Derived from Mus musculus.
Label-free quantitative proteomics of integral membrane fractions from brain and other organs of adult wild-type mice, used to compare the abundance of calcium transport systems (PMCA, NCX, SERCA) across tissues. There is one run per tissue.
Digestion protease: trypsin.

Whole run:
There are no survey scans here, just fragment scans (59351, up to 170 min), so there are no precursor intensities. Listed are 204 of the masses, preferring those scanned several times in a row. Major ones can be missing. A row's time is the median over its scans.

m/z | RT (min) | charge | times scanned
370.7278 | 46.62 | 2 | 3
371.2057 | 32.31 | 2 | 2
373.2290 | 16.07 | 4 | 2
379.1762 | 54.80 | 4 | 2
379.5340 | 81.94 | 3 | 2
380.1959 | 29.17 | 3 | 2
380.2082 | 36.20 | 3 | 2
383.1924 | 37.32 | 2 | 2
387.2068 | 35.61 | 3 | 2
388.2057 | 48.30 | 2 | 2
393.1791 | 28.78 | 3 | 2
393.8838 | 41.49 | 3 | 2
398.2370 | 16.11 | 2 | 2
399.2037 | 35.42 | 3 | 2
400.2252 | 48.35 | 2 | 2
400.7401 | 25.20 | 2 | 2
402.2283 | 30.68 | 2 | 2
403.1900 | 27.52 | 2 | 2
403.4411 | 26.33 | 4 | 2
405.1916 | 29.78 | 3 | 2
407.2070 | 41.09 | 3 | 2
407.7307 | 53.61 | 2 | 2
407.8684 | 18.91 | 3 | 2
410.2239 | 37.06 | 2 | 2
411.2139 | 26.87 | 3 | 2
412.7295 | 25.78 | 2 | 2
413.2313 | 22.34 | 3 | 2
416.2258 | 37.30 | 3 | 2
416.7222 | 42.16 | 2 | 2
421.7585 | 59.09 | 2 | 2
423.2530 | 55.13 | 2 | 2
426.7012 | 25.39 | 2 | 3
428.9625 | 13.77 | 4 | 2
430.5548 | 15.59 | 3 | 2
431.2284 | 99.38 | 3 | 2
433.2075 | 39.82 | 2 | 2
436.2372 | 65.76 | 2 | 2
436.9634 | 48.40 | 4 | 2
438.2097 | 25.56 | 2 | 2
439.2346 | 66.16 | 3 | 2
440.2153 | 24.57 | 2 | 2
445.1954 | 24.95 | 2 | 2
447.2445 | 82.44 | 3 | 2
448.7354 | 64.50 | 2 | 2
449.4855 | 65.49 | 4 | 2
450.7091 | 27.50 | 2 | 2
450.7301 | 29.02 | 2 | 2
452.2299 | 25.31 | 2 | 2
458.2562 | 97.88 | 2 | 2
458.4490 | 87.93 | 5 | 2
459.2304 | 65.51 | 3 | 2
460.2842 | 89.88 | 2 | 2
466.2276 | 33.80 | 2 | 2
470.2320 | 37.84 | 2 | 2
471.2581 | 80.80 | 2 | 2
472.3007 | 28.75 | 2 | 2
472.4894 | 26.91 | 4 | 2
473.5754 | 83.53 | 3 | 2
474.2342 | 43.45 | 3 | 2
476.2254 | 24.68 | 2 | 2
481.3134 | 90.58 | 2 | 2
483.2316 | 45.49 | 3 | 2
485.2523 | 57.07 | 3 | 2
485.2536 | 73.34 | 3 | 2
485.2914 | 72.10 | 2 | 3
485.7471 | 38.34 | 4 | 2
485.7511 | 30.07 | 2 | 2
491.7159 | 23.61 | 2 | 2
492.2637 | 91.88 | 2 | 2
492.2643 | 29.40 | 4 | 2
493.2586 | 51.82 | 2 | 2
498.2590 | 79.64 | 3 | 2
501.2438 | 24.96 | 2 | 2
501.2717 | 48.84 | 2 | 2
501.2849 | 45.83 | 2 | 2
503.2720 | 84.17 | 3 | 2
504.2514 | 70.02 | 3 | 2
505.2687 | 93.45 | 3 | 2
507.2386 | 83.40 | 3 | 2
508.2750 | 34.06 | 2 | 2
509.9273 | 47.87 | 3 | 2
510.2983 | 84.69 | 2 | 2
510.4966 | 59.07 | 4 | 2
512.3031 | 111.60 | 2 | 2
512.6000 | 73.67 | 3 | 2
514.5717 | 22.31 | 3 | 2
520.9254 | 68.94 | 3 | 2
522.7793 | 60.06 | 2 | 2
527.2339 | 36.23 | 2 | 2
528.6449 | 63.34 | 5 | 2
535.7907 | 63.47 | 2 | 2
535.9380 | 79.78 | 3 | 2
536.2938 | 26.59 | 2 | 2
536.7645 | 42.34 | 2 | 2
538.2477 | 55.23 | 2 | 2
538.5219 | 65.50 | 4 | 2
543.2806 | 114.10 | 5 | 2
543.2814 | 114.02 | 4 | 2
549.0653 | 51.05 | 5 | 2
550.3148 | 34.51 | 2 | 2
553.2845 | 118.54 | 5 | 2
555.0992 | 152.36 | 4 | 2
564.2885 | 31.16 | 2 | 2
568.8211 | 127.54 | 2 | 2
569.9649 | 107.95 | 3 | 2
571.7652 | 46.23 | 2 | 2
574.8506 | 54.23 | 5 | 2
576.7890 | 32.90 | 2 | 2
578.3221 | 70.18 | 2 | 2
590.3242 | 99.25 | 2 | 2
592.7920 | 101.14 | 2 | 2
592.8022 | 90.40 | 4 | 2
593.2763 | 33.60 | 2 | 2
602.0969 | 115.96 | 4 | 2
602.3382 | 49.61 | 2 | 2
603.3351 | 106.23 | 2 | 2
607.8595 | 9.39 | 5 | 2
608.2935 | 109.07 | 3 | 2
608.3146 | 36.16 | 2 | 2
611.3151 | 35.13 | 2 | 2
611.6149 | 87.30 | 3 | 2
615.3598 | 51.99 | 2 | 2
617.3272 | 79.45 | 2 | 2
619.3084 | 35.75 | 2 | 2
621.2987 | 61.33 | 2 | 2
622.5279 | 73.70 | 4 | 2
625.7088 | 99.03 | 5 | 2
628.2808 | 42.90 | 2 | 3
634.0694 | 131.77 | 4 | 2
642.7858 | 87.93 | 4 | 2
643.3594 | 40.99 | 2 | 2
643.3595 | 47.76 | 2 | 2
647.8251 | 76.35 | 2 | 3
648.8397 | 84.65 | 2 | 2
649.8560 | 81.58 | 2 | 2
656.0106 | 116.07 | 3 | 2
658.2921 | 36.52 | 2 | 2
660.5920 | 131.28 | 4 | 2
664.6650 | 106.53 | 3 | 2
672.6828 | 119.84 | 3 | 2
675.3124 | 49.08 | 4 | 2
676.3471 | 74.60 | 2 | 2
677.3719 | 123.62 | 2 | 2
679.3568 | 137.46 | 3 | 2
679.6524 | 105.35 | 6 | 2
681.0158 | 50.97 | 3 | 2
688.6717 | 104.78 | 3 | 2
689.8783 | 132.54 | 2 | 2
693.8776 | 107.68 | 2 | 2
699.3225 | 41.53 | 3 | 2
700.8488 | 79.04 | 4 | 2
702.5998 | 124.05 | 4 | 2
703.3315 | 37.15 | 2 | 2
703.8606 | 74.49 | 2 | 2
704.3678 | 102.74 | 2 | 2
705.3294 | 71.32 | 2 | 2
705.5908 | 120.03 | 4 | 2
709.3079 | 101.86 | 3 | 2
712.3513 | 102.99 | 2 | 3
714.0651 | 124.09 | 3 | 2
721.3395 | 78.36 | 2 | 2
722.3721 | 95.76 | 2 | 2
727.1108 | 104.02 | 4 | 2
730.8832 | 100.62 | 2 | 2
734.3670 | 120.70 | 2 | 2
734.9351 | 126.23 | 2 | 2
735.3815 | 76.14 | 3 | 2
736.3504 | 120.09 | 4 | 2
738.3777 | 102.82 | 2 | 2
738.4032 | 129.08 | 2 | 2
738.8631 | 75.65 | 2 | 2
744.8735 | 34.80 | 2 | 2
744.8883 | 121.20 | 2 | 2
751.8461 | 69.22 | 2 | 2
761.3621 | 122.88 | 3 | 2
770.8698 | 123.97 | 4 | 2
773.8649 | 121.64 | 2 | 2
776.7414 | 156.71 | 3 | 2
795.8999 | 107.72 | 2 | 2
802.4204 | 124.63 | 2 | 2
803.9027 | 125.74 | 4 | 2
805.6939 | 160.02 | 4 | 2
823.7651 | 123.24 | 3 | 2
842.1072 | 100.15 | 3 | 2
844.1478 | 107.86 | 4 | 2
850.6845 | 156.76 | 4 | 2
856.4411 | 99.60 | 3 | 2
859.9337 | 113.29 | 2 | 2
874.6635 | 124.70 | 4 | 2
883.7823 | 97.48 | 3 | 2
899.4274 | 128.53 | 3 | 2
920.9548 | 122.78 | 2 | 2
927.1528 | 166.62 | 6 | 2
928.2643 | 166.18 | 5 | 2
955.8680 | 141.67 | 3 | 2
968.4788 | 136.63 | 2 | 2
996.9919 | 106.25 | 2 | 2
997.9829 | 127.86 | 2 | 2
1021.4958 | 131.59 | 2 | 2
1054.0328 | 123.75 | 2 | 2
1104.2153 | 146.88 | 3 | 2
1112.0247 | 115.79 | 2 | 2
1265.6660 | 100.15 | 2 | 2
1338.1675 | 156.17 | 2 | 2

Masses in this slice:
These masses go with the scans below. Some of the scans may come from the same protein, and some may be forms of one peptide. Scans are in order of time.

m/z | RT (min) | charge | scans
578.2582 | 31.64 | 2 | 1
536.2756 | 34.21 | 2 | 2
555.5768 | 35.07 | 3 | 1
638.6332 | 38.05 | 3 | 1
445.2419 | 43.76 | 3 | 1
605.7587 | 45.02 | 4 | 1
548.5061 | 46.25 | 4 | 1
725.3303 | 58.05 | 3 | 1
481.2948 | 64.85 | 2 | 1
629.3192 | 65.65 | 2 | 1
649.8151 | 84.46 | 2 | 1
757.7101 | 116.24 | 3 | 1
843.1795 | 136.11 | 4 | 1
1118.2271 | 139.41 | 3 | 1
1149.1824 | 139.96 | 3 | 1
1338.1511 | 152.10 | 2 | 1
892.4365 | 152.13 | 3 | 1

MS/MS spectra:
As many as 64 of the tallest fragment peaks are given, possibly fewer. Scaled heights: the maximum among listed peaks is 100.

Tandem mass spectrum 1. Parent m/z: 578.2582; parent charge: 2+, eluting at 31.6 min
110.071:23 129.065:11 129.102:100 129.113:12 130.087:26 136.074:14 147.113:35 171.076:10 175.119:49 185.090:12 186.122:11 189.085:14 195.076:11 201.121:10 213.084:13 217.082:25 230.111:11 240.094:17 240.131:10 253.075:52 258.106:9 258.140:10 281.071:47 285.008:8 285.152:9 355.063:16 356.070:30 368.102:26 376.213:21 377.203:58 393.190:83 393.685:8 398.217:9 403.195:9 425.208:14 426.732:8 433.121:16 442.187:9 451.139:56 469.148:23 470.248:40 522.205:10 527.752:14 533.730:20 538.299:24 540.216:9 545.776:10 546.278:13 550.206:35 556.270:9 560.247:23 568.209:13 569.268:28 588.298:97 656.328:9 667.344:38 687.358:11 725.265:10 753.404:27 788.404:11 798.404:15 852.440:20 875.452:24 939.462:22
Peaks accounted for: 147.11 (y1), 376.21 (y3), 588.30 (y5), 687.36 (y6), 788.40 (y7), 875.45 (y8), 281.07 (b2), 368.10 (b3), 469.15 (b4), 568.21 (b5), 129.10 (y1-18), 130.09 (y1-17), 258.14 (y2-17), 451.14 (b4-18), 550.21 (b5-18), 253.08 (a2), 110.07 (Imm-H)
Best hit: C[Pyro-carbamidomethyl]HSTVPDTQK (75%)

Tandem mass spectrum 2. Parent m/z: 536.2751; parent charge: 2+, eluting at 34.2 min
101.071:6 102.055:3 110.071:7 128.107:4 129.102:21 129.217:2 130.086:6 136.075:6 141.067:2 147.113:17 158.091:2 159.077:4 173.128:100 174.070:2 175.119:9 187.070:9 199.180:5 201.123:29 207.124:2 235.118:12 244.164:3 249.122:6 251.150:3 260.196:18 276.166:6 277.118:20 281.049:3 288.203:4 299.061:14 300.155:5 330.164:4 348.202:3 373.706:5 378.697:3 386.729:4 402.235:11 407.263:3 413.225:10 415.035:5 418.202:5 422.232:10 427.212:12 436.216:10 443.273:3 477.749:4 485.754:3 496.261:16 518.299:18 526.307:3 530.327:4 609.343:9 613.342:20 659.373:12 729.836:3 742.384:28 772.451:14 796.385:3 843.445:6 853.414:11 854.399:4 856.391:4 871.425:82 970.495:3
Peaks accounted for: 175.12 (y1), 276.17 (y2), 413.23 (y3), 526.31 (y4), 613.34 (y5), 742.38 (y6), 871.43 (y7), 436.22 (y7(2+)), 970.50 (y8), 485.75 (y8(2+)), 201.12 (b2), 330.16 (b3), 796.39 (b7), 158.09 (y1-17), 853.41 (y7-18), 854.40 (y7-17), 427.21 (y7-18(2+)), 173.13 (a2), 251.15 (int. LH), 102.06 (Imm-E), 110.07 (Imm-H)
Best hit: TVEESLHTR (99%)

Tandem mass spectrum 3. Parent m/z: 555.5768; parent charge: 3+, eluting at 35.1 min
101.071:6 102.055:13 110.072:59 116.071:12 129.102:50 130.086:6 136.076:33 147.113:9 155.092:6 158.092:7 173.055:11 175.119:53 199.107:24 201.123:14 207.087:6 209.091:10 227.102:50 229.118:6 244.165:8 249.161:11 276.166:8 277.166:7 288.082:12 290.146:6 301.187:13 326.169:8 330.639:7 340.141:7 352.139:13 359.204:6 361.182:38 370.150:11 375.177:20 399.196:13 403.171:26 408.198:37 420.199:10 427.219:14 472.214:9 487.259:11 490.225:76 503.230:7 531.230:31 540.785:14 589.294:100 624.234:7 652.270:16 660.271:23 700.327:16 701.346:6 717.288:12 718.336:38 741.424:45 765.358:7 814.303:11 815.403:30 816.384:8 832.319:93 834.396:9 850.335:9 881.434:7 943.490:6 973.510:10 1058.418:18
Peaks accounted for: 175.12 (y1), 290.15 (y2), 361.18 (y3), 490.23 (y4), 589.29 (y5), 718.34 (y6), 408.20 (y7(2+)), 227.10 (b2), 850.34 (b8), 158.09 (y1-17), 472.21 (y4-18), 700.33 (y6-18), 399.20 (y7-18(2+)), 209.09 (b2-18), 403.17 (b4-18), 531.23 (b5-18), 660.27 (b6-18), 330.64 (b6-18(2+)), 717.29 (b7-18), 832.32 (b8-18), 1058.42 (b10-18), 102.06 (a1), 199.11 (a2), 173.06 (int. GD), 201.12 (int. EV-28), 229.12 (int. EV), 326.17 (int. PEV), 420.20 (int. PGHQ), 101.07 (Imm-Q), 110.07 (Imm-H)
Best hit: EPGHQEGDPEVEADR (99%)

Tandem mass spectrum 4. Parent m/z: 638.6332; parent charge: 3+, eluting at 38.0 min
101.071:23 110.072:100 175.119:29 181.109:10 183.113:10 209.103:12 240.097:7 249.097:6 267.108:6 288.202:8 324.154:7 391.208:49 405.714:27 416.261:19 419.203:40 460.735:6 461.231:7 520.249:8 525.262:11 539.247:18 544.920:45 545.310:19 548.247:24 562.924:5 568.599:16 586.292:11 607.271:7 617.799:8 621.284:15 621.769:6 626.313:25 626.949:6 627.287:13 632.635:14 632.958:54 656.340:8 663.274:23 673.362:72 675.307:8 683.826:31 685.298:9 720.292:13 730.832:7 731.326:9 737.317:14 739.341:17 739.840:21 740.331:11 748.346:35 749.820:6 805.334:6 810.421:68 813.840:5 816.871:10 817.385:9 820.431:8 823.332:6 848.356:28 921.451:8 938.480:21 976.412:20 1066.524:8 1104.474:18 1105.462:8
Peaks accounted for: 175.12 (y1), 288.20 (y2), 416.26 (y3), 673.36 (y5), 810.42 (y6), 405.71 (y6(2+)), 938.48 (y7), 626.31 (y10(2+)), 683.83 (y11(2+)), 748.35 (y12(2+)), 816.87 (y13(2+)), 544.92 (y13(3+)), 568.60 (y14(3+)), 419.20 (b4), 548.25 (b5), 663.27 (b6), 720.29 (b7), 848.36 (b8), 976.41 (b9), 1104.47 (b10), 685.30 (b12(2+)), 749.82 (b13(2+)), 813.84 (b14(2+)), 656.34 (y5-17), 921.45 (y7-17), 460.74 (y7-18(2+)), 461.23 (y7-17(2+)), 525.26 (y8-17(2+)), 617.80 (y10-17(2+)), 675.31 (y11-17(2+)), 739.34 (y12-18(2+)), 739.84 (y12-17(2+)), 805.33 (b14-17(2+)), 183.11 (a2), 391.21 (a4), 520.25 (a5), 632.64 (prec-18(3+)), 632.96 (prec-17(3+)), 181.11 (int. AH-28), 209.10 (int. AH), 249.10 (int. HE-18), 267.11 (int. HE), 101.07 (Imm-Q), 110.07 (Imm-H)
Best hit: [Gln->pyro-Glu]-QVAHEDGQQQHQEQLR (99%)

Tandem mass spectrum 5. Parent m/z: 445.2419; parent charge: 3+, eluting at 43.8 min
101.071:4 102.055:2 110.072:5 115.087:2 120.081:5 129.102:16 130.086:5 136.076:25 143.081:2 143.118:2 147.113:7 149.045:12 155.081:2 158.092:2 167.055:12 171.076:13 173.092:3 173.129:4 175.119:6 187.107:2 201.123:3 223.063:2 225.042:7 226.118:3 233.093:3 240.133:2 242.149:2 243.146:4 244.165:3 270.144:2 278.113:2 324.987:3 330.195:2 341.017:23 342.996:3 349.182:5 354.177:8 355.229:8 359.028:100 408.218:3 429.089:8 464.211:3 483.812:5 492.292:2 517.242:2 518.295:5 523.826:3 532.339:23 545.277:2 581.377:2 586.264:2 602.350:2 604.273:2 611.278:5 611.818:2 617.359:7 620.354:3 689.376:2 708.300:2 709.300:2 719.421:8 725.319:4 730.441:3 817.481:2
Peaks accounted for: 147.11 (y1), 617.36 (y5), 155.08 (b2), 226.12 (b3), 129.10 (y1-18), 130.09 (y1-17), 243.15 (y2-18), 102.06 (Imm-E), 136.08 (Imm-Y)
Best hit: GPAYGLSAEVKNK (90%)

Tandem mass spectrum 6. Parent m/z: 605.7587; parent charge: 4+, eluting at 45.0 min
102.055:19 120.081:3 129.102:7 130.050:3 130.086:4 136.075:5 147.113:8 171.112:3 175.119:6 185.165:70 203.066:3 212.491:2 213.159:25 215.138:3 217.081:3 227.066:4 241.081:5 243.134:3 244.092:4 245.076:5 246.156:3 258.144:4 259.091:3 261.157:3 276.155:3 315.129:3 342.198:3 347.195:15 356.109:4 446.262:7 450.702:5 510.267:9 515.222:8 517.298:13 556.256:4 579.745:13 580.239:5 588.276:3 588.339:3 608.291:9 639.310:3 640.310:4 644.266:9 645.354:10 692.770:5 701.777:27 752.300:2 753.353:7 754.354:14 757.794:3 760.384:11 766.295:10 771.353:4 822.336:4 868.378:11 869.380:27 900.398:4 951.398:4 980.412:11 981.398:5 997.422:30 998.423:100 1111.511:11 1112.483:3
Peaks accounted for: 147.11 (y1), 276.16 (y2), 347.20 (y3), 446.26 (y4), 517.30 (y5), 588.34 (y6), 645.35 (y7), 760.38 (y8), 608.29 (b5), 771.35 (b6), 900.40 (b7), 450.70 (b7(2+)), 515.22 (b8(2+)), 579.75 (b9(2+)), 644.27 (b10(2+)), 701.78 (b11(2+)), 766.30 (b12(2+)), 129.10 (y1-18), 130.09 (y1-17), 258.14 (y2-18), 752.30 (y14-17(2+)), 692.77 (b11-18(2+)), 757.79 (b12-17(2+)), 244.09 (int. DGA), 315.13 (int. DGAA), 102.06 (Imm-E), 136.08 (Imm-Y)
Best hit: GRQEHYEEEEDEEDGAAVAEK (99%)
Further peaks fit a co-eluting peptide: VIEDNEYTAR [z=2] - 175.12 (y1), 213.16 (b2), 246.16 (y2), 510.27 (y4), 639.31 (y5), 753.35 (y6), 868.38 (y7), 997.42 (y8)

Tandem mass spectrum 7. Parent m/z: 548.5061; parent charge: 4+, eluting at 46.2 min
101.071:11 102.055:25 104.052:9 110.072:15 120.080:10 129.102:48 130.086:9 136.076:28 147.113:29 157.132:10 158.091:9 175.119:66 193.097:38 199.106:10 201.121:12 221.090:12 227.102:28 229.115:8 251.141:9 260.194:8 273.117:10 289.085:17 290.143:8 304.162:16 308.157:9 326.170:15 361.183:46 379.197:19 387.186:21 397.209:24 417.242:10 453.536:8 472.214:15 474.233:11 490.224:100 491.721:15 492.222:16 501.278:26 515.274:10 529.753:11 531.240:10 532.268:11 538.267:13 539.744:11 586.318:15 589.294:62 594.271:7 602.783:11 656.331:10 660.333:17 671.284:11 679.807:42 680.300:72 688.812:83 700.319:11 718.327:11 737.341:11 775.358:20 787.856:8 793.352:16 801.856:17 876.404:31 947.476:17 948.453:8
Compared with scan 3, the neutral mass is about 526.29 Da heavier. Recurring here: that scan's y1, y2, y3, y4, y5 and y6.
Peaks accounted for: 175.12 (y1), 290.14 (y2), 361.18 (y3), 490.22 (y4), 589.29 (y5), 718.33 (y6), 656.33 (b5), 947.48 (b8), 474.23 (b8(2+)), 538.27 (b9(2+)), 602.78 (b10(2+)), 688.81 (b12(2+)), 737.34 (b13(2+)), 801.86 (b14(2+)), 158.09 (y1-17), 273.12 (y2-17), 472.21 (y4-18), 700.32 (y6-18), 529.75 (b9-17(2+)), 594.27 (b10-17(2+)), 679.81 (b12-18(2+)), 680.30 (b12-17(2+)), 793.35 (b14-17(2+)), 101.07 (a1), 199.11 (int. EP-28), 227.10 (int. EP), 308.16 (int. PEV-18), 326.17 (int. PEV), 102.06 (Imm-E), 110.07 (Imm-H)
Best hit: QELREPGHQEGDPEVEADR (99%)

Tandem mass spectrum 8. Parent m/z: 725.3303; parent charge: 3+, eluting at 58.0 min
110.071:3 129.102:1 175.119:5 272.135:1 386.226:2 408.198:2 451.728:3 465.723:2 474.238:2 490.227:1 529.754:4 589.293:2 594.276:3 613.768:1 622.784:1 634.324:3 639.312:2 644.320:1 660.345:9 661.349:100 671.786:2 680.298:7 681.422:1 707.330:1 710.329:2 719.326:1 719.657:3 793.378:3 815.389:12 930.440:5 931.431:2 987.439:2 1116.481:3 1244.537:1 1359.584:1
Against scan 7, this peptide measures about 17.03 Da lighter. Recurring here: scan 7's y1, y4 and y5. Shifted by that mass, divided by the ion's charge: scan 7's b5 to 639.31, b8 to 930.44, b8(2+) to 465.72, b9(2+) to 529.75, b10(2+) to 594.28.
Peaks accounted for: 175.12 (y1), 490.23 (y4), 589.29 (y5), 815.39 (y7), 408.20 (y7(2+)), 987.44 (y9), 1116.48 (y10), 1244.54 (y11), 639.31 (b5), 793.38 (b7), 930.44 (b8), 465.72 (b8(2+)), 529.75 (b9(2+)), 594.28 (b10(2+)), 622.78 (b11(2+)), 1359.58 (b12), 680.30 (b12(2+)), 272.14 (y2-18), 613.77 (y11-18(2+)), 671.79 (b12-17(2+)), 719.33 (prec-18(3+)), 719.66 (prec-17(3+)), 110.07 (Imm-H)
Best hit: [Gln->pyro-Glu]-QELREPGHQEGDPEVEADR (99%)

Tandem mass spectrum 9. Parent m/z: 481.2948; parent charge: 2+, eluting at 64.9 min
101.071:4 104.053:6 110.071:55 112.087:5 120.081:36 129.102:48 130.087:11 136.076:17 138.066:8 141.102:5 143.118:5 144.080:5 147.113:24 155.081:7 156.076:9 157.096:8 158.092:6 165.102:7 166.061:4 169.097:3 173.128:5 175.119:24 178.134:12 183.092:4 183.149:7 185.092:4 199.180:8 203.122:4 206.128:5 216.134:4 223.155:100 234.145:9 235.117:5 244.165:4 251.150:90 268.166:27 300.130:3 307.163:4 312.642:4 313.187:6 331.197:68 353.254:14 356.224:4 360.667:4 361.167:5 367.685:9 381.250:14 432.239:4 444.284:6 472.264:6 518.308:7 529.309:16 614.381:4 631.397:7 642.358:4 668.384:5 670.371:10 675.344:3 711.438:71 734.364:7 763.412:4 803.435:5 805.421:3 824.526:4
Peaks accounted for: 147.11 (y1), 234.15 (y2), 331.20 (y3), 444.28 (y4), 614.38 (y6), 711.44 (y7), 356.22 (y7(2+)), 824.53 (y8), 251.15 (b2), 518.31 (b5), 631.40 (b6), 129.10 (y1-18), 130.09 (y1-17), 216.13 (y2-18), 313.19 (y3-18), 223.16 (a2), 155.08 (int. PG), 157.10 (int. PS-28), 185.09 (int. PS), 268.17 (int. LPG), 381.25 (int. LPGL), 110.07 (Imm-H)
Best hit: HLPGLLPSK (99%)

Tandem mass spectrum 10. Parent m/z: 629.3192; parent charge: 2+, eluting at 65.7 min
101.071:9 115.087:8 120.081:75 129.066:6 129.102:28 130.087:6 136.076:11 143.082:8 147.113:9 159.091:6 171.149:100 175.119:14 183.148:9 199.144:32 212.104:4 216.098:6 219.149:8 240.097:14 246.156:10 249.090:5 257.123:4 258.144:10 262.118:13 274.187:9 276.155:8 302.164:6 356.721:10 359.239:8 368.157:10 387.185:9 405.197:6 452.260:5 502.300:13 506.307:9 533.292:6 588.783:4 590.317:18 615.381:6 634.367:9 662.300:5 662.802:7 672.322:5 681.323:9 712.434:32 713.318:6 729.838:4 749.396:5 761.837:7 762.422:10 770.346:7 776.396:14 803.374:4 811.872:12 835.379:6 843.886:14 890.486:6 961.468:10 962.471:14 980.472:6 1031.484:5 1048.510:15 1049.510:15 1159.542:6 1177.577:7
Peaks accounted for: 175.12 (y1), 246.16 (y2), 359.24 (y3), 506.31 (y4), 634.37 (y5), 762.42 (y6), 890.49 (y7), 240.10 (b2), 368.16 (b3), 212.10 (a2), 101.07 (Imm-Q), 120.08 (Imm-F)
Best hit: [Gln->pyro-Glu]-QQQQQQFLAR (99%)
Further peaks fit a co-eluting peptide: VVFNTM[Oxidation]QSGQWGKEEK [z=3] - 147.11 (y1), 199.14 (b2), 276.16 (y2), 405.20 (y3), 533.29 (y4), 590.32 (y5), 776.40 (y6), 961.47 (y8), 1048.51 (y9)

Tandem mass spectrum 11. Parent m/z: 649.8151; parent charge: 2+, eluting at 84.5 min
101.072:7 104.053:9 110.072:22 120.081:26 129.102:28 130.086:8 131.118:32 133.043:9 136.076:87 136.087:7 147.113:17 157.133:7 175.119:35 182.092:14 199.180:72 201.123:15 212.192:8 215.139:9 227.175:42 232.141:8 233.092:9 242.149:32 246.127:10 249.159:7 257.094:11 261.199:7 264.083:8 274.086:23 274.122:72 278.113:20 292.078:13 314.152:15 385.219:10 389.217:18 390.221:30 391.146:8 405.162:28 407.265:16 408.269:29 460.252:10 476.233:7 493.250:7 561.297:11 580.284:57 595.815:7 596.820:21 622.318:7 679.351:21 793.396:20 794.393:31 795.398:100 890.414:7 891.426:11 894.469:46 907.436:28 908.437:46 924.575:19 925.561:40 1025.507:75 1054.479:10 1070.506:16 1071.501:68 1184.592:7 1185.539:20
Peaks accounted for: 175.12 (y1), 460.25 (y4), 561.30 (y5), 795.40 (y7), 894.47 (y8), 1025.51 (y9), 1185.54 (y10), 274.12 (b2), 405.16 (b3), 246.13 (a2), 391.15 (int. C[Carbamidomethyl]MV), 104.05 (Imm-M), 120.08 (Imm-F), 133.04 (Imm-C(cam))
Best hit: IC[Carbamidomethyl]MVFSTSPTR (99%)
Further peaks fit a co-eluting peptide: LLYNNVSNFGR [z=2] - 227.18 (b2), 232.14 (y2), 493.25 (y4), 580.28 (y5), 679.35 (y6), 793.40 (y7), 907.44 (y8), 1070.51 (y9)

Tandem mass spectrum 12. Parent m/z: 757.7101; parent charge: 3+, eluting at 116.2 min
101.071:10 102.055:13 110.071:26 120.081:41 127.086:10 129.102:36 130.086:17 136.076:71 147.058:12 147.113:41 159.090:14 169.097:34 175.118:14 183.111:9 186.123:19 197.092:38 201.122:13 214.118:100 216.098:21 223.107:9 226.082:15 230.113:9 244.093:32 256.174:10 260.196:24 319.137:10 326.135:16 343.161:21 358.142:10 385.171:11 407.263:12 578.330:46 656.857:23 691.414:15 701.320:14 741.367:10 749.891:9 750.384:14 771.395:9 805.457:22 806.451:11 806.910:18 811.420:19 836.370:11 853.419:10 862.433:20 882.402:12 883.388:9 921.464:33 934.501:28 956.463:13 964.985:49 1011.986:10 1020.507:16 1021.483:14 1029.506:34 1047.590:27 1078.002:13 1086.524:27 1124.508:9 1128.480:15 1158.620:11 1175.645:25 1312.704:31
Peaks accounted for: 147.11 (y1), 260.20 (y2), 407.26 (y3), 578.33 (y5), 691.41 (y6), 805.46 (y7), 934.50 (y8), 1047.59 (y9), 1175.65 (y10), 1312.70 (y11), 656.86 (y11(2+)), 749.89 (y12(2+)), 806.91 (y13(2+)), 921.46 (y15(2+)), 964.99 (y16(2+)), 1029.51 (y17(2+)), 1086.52 (y18(2+)), 214.12 (b2), 343.16 (b3), 129.10 (y1-18), 130.09 (y1-17), 1158.62 (y10-17), 862.43 (y14-17(2+)), 956.46 (y16-17(2+)), 1020.51 (y17-18(2+)), 1078.00 (y18-17(2+)), 197.09 (b2-17), 326.14 (b3-17), 186.12 (a2), 216.10 (int. NE-28), 226.08 (int. NE-18), 230.11 (int. TQ), 244.09 (int. NE), 101.07 (Imm-Q), 102.06 (Imm-E), 110.07 (Imm-H), 120.08 (Imm-F), 159.09 (Imm-W)
Best hit: VNESTQNWHQLENIGNFIK (99%)

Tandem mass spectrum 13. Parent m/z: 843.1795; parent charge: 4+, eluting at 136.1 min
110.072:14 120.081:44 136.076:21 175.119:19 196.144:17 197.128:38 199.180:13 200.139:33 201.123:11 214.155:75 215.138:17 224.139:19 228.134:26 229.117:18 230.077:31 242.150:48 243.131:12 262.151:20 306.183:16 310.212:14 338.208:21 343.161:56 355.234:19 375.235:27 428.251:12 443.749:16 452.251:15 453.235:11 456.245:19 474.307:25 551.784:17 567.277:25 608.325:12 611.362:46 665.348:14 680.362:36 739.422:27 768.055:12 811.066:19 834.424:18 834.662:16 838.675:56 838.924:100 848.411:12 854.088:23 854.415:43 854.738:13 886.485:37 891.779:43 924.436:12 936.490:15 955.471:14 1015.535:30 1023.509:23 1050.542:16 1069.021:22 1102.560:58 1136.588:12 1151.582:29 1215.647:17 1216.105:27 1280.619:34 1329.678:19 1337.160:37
Peaks accounted for: 175.12 (y1), 262.15 (y2), 375.24 (y3), 474.31 (y4), 611.36 (y5), 306.18 (y5(2+)), 739.42 (y6), 886.49 (y7), 443.75 (y7(2+)), 1015.54 (y8), 1102.56 (y9), 551.78 (y9(2+)), 1215.65 (y10), 608.33 (y10(2+)), 1329.68 (y11), 665.35 (y11(2+)), 936.49 (y16(2+)), 1050.54 (y18(2+)), 1151.58 (y20(2+)), 768.06 (y20(3+)), 1216.11 (y21(2+)), 811.07 (y21(3+)), 1280.62 (y22(2+)), 854.09 (y22(3+)), 1337.16 (y23(2+)), 891.78 (y23(3+)), 242.15 (b2), 355.23 (b3), 224.14 (b2-18), 338.21 (b3-17), 452.25 (b4-18), 453.24 (b4-17), 567.28 (b5-17), 680.36 (b6-17), 955.47 (b17-18(2+)), 1069.02 (b19-18(2+)), 214.16 (a2), 838.68 (prec-18(4+)), 838.92 (prec-17(4+)), 197.13 (int. TI-18), 200.14 (int. NI-28), 201.12 (int. LS), 215.14 (int. TI), 228.13 (int. NI), 229.12 (int. ID), 230.08 (int. DN), 343.16 (int. IDN), 428.25 (int. INLS), 456.25 (int. LIDN), 110.07 (Imm-H), 120.08 (Imm-F)
Best hit: QLIDNILEESDIDRDGTINLSEFQHVISR (99%)

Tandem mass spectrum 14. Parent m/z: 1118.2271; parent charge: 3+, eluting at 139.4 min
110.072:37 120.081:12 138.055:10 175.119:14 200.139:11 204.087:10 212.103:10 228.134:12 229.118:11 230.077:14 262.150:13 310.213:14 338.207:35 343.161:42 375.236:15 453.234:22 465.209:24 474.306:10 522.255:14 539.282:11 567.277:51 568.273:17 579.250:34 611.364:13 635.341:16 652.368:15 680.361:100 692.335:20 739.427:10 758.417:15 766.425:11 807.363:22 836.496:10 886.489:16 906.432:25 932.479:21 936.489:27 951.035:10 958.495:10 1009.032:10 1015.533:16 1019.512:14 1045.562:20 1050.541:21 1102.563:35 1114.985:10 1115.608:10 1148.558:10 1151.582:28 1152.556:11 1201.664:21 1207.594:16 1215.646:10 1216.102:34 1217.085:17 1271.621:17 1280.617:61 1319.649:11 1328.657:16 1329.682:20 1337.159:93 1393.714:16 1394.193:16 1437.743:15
Compared with scan 13, the neutral mass is about 17.03 Da lighter. Shared peaks include that scan's y10, y11, y16(2+), y18(2+), y20(2+), y21(2+), y22(2+) and y23(2+). Shifted by that mass: scan 13's b3 to 338.21.
Peaks accounted for: 175.12 (y1), 262.15 (y2), 375.24 (y3), 474.31 (y4), 611.36 (y5), 739.43 (y6), 886.49 (y7), 1015.53 (y8), 1102.56 (y9), 1215.65 (y10), 1329.68 (y11), 936.49 (y16(2+)), 1050.54 (y18(2+)), 1151.58 (y20(2+)), 1216.10 (y21(2+)), 1280.62 (y22(2+)), 1337.16 (y23(2+)), 338.21 (b3), 453.23 (b4), 567.28 (b5), 680.36 (b6), 1271.62 (y22-18(2+)), 1328.66 (y23-17(2+)), 310.21 (a3), 539.28 (a5), 652.37 (a6), 200.14 (int. NI-28), 228.13 (int. NI), 229.12 (int. ID), 230.08 (int. DN), 343.16 (int. IDN), 110.07 (Imm-H), 120.08 (Imm-F)
Best hit: [Gln->pyro-Glu]-QLIDNILEESDIDRDGTINLSEFQHVISR (99%)

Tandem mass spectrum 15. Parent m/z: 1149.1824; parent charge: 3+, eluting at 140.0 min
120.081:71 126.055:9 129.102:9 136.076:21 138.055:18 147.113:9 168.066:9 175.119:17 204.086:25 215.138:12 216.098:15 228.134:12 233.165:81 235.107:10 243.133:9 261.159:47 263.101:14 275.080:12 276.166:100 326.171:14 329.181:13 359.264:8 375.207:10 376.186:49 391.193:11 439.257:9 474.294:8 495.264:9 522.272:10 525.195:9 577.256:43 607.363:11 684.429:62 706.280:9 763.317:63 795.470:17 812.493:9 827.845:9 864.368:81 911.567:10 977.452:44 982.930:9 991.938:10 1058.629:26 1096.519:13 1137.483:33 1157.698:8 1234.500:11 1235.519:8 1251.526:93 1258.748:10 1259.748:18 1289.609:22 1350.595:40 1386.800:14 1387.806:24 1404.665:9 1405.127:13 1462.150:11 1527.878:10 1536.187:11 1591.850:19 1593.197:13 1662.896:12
Peaks accounted for: 175.12 (y1), 276.17 (y2), 391.19 (y3), 577.26 (y5), 763.32 (y7), 864.37 (y8), 977.45 (y9), 1137.48 (y10), 1251.53 (y11), 1350.60 (y12), 1096.52 (y19(2+)), 1289.61 (y23(2+)), 1462.15 (y26(2+)), 1593.20 (y28(2+)), 261.16 (b2), 376.19 (b3), 827.85 (b14(2+)), 991.94 (b17(2+)), 1234.50 (y11-17), 982.93 (b17-18(2+)), 233.17 (a2), 215.14 (int. TL), 216.10 (int. SQ), 235.11 (int. FD-28), 263.10 (int. FD), 275.08 (int. NC[Carbamidomethyl]), 329.18 (int. LSQ), 525.20 (int. FDFD), 120.08 (Imm-F)
Best hit: IFDFDDDGTLDREDLSQLVNC[Carbamidomethyl]LTGEGEDTR (99%)
Further peaks fit a co-eluting peptide: FLFGGLAGM[Oxidation]GATVFVQPLDLVK [z=2] - 147.11 (y1), 359.26 (y3), 474.29 (y4), 522.27 (b5), 684.43 (y6), 1058.63 (y9), 1157.70 (y10), 1386.80 (y13)

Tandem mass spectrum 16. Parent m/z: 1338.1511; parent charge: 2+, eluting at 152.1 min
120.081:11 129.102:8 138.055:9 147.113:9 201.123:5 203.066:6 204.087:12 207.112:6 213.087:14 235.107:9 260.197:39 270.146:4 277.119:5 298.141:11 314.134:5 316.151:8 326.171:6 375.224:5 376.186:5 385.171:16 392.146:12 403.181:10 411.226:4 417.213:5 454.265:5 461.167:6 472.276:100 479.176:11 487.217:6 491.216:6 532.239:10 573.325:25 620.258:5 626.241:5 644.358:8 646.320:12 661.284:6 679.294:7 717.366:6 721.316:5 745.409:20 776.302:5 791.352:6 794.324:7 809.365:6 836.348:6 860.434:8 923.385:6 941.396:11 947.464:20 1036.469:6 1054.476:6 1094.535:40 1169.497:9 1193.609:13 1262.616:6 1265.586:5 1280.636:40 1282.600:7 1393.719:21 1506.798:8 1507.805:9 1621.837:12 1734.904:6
Peaks accounted for: 147.11 (y1), 260.20 (y2), 375.22 (y3), 472.28 (y4), 573.33 (y5), 644.36 (y6), 745.41 (y7), 860.43 (y8), 947.46 (y9), 1094.54 (y10), 1193.61 (y11), 1280.64 (y12), 1393.72 (y13), 1506.80 (y14), 1621.84 (y15), 1734.90 (y16), 203.07 (b2), 316.15 (b3), 403.18 (b4), 679.29 (b6), 794.32 (b7), 941.40 (b8), 1054.48 (b9), 1169.50 (b10), 1282.60 (b11), 129.10 (y1-18), 454.27 (y4-18), 1262.62 (y12-18), 298.14 (b3-18), 385.17 (b4-18), 532.24 (b5-18), 661.28 (b6-18), 776.30 (b7-18), 923.39 (b8-18), 1036.47 (b9-18), 201.12 (int. SL), 207.11 (int. SF-28), 213.09 (int. PD), 235.11 (int. SF), 270.15 (int. ATP), 277.12 (int. FE), 314.13 (int. TPD), 326.17 (int. PDI), 376.19 (int. DFL), 392.15 (int. FED), 479.18 (int. SFED), 491.22 (int. DFLD), 120.08 (Imm-F), 1507.81 (y14 13C)
Best hit: DSLSFEDFLDLLSVFSDTATPDIK (99%)

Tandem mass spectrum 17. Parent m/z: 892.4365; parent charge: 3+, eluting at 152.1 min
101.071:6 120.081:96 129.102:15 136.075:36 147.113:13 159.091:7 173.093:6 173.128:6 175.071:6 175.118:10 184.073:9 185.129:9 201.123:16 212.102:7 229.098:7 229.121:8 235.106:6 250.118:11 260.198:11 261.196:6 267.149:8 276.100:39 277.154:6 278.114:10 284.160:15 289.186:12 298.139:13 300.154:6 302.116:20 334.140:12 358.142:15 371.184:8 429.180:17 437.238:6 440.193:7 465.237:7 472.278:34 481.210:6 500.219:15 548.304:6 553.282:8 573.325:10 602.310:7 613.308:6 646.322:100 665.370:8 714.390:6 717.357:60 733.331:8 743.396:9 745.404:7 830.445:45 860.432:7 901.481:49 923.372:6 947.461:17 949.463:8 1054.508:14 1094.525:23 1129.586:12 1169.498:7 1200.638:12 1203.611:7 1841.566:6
Same neutral mass as scan 16, in a different charge state and at about the same time. The peaks in common include scan 16's y1, y2, y4, y5, y7, y8, y9 and y10.
Peaks accounted for: 147.11 (y1), 260.20 (y2), 472.28 (y4), 573.33 (y5), 745.40 (y7), 860.43 (y8), 947.46 (y9), 1094.53 (y10), 1169.50 (b10), 129.10 (y1-18), 465.24 (y9-18(2+)), 1054.51 (y19-18(2+)), 298.14 (b3-18), 923.37 (b8-18), 175.07 (a2), 120.08 (Imm-F)
Best hit: DSLSFEDFLDLLSVFSDTATPDIK (90%)

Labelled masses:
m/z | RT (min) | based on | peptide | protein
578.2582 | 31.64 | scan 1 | C[Pyro-carbamidomethyl]HSTVPDTQK (uncertain) | Slco2a1, if the peptide is right
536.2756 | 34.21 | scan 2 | TVEESLHTR | Cib1
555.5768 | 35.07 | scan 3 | EPGHQEGDPEVEADR | Golim4
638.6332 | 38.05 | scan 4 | [Gln->pyro-Glu]-QVAHEDGQQQHQEQLR | Golim4
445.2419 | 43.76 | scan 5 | GPAYGLSAEVKNK | Cnn1
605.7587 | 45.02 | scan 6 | GRQEHYEEEEDEEDGAAVAEK | Golim4
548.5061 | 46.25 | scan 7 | QELREPGHQEGDPEVEADR | Golim4
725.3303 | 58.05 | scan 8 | [Gln->pyro-Glu]-QELREPGHQEGDPEVEADR | Golim4
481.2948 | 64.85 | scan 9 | HLPGLLPSK | Slco2a1
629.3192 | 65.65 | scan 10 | [Gln->pyro-Glu]-QQQQQQFLAR | Golim4
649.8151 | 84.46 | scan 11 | IC[Carbamidomethyl]MVFSTSPTR | Cib1
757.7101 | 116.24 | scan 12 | VNESTQNWHQLENIGNFIK | Cnn1
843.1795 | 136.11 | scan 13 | QLIDNILEESDIDRDGTINLSEFQHVISR | Cib1
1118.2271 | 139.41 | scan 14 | [Gln->pyro-Glu]-QLIDNILEESDIDRDGTINLSEFQHVISR | Cib1
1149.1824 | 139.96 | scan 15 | IFDFDDDGTLDREDLSQLVNC[Carbamidomethyl]LTGEGEDTR | Cib1
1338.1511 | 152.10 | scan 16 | DSLSFEDFLDLLSVFSDTATPDIK | Cib1
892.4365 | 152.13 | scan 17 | DSLSFEDFLDLLSVFSDTATPDIK | Cib1

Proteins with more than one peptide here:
- Scans 2, 11, 13, 14, 15, 16 and 17: 5 peptides of Calcium and integrin-binding protein 1 (Cib1, Q9Z0F4). These scans cover residues 44-52, 73-107, 114-143 and 151-179 of its 191 residues.
- Scans 3, 4, 6, 7, 8 and 10: 5 peptides of Golgi integral membrane protein 4 (Golim4, Q8BXA1). These scans cover residues 409-418, 425-440, 487-505 and 628-648 of its 655 residues.
- Scans 5 and 12: 2 peptides of Calponin-1 (Cnn1, Q08091). These scans cover residues 9-21 and 75-93 of its 297 residues.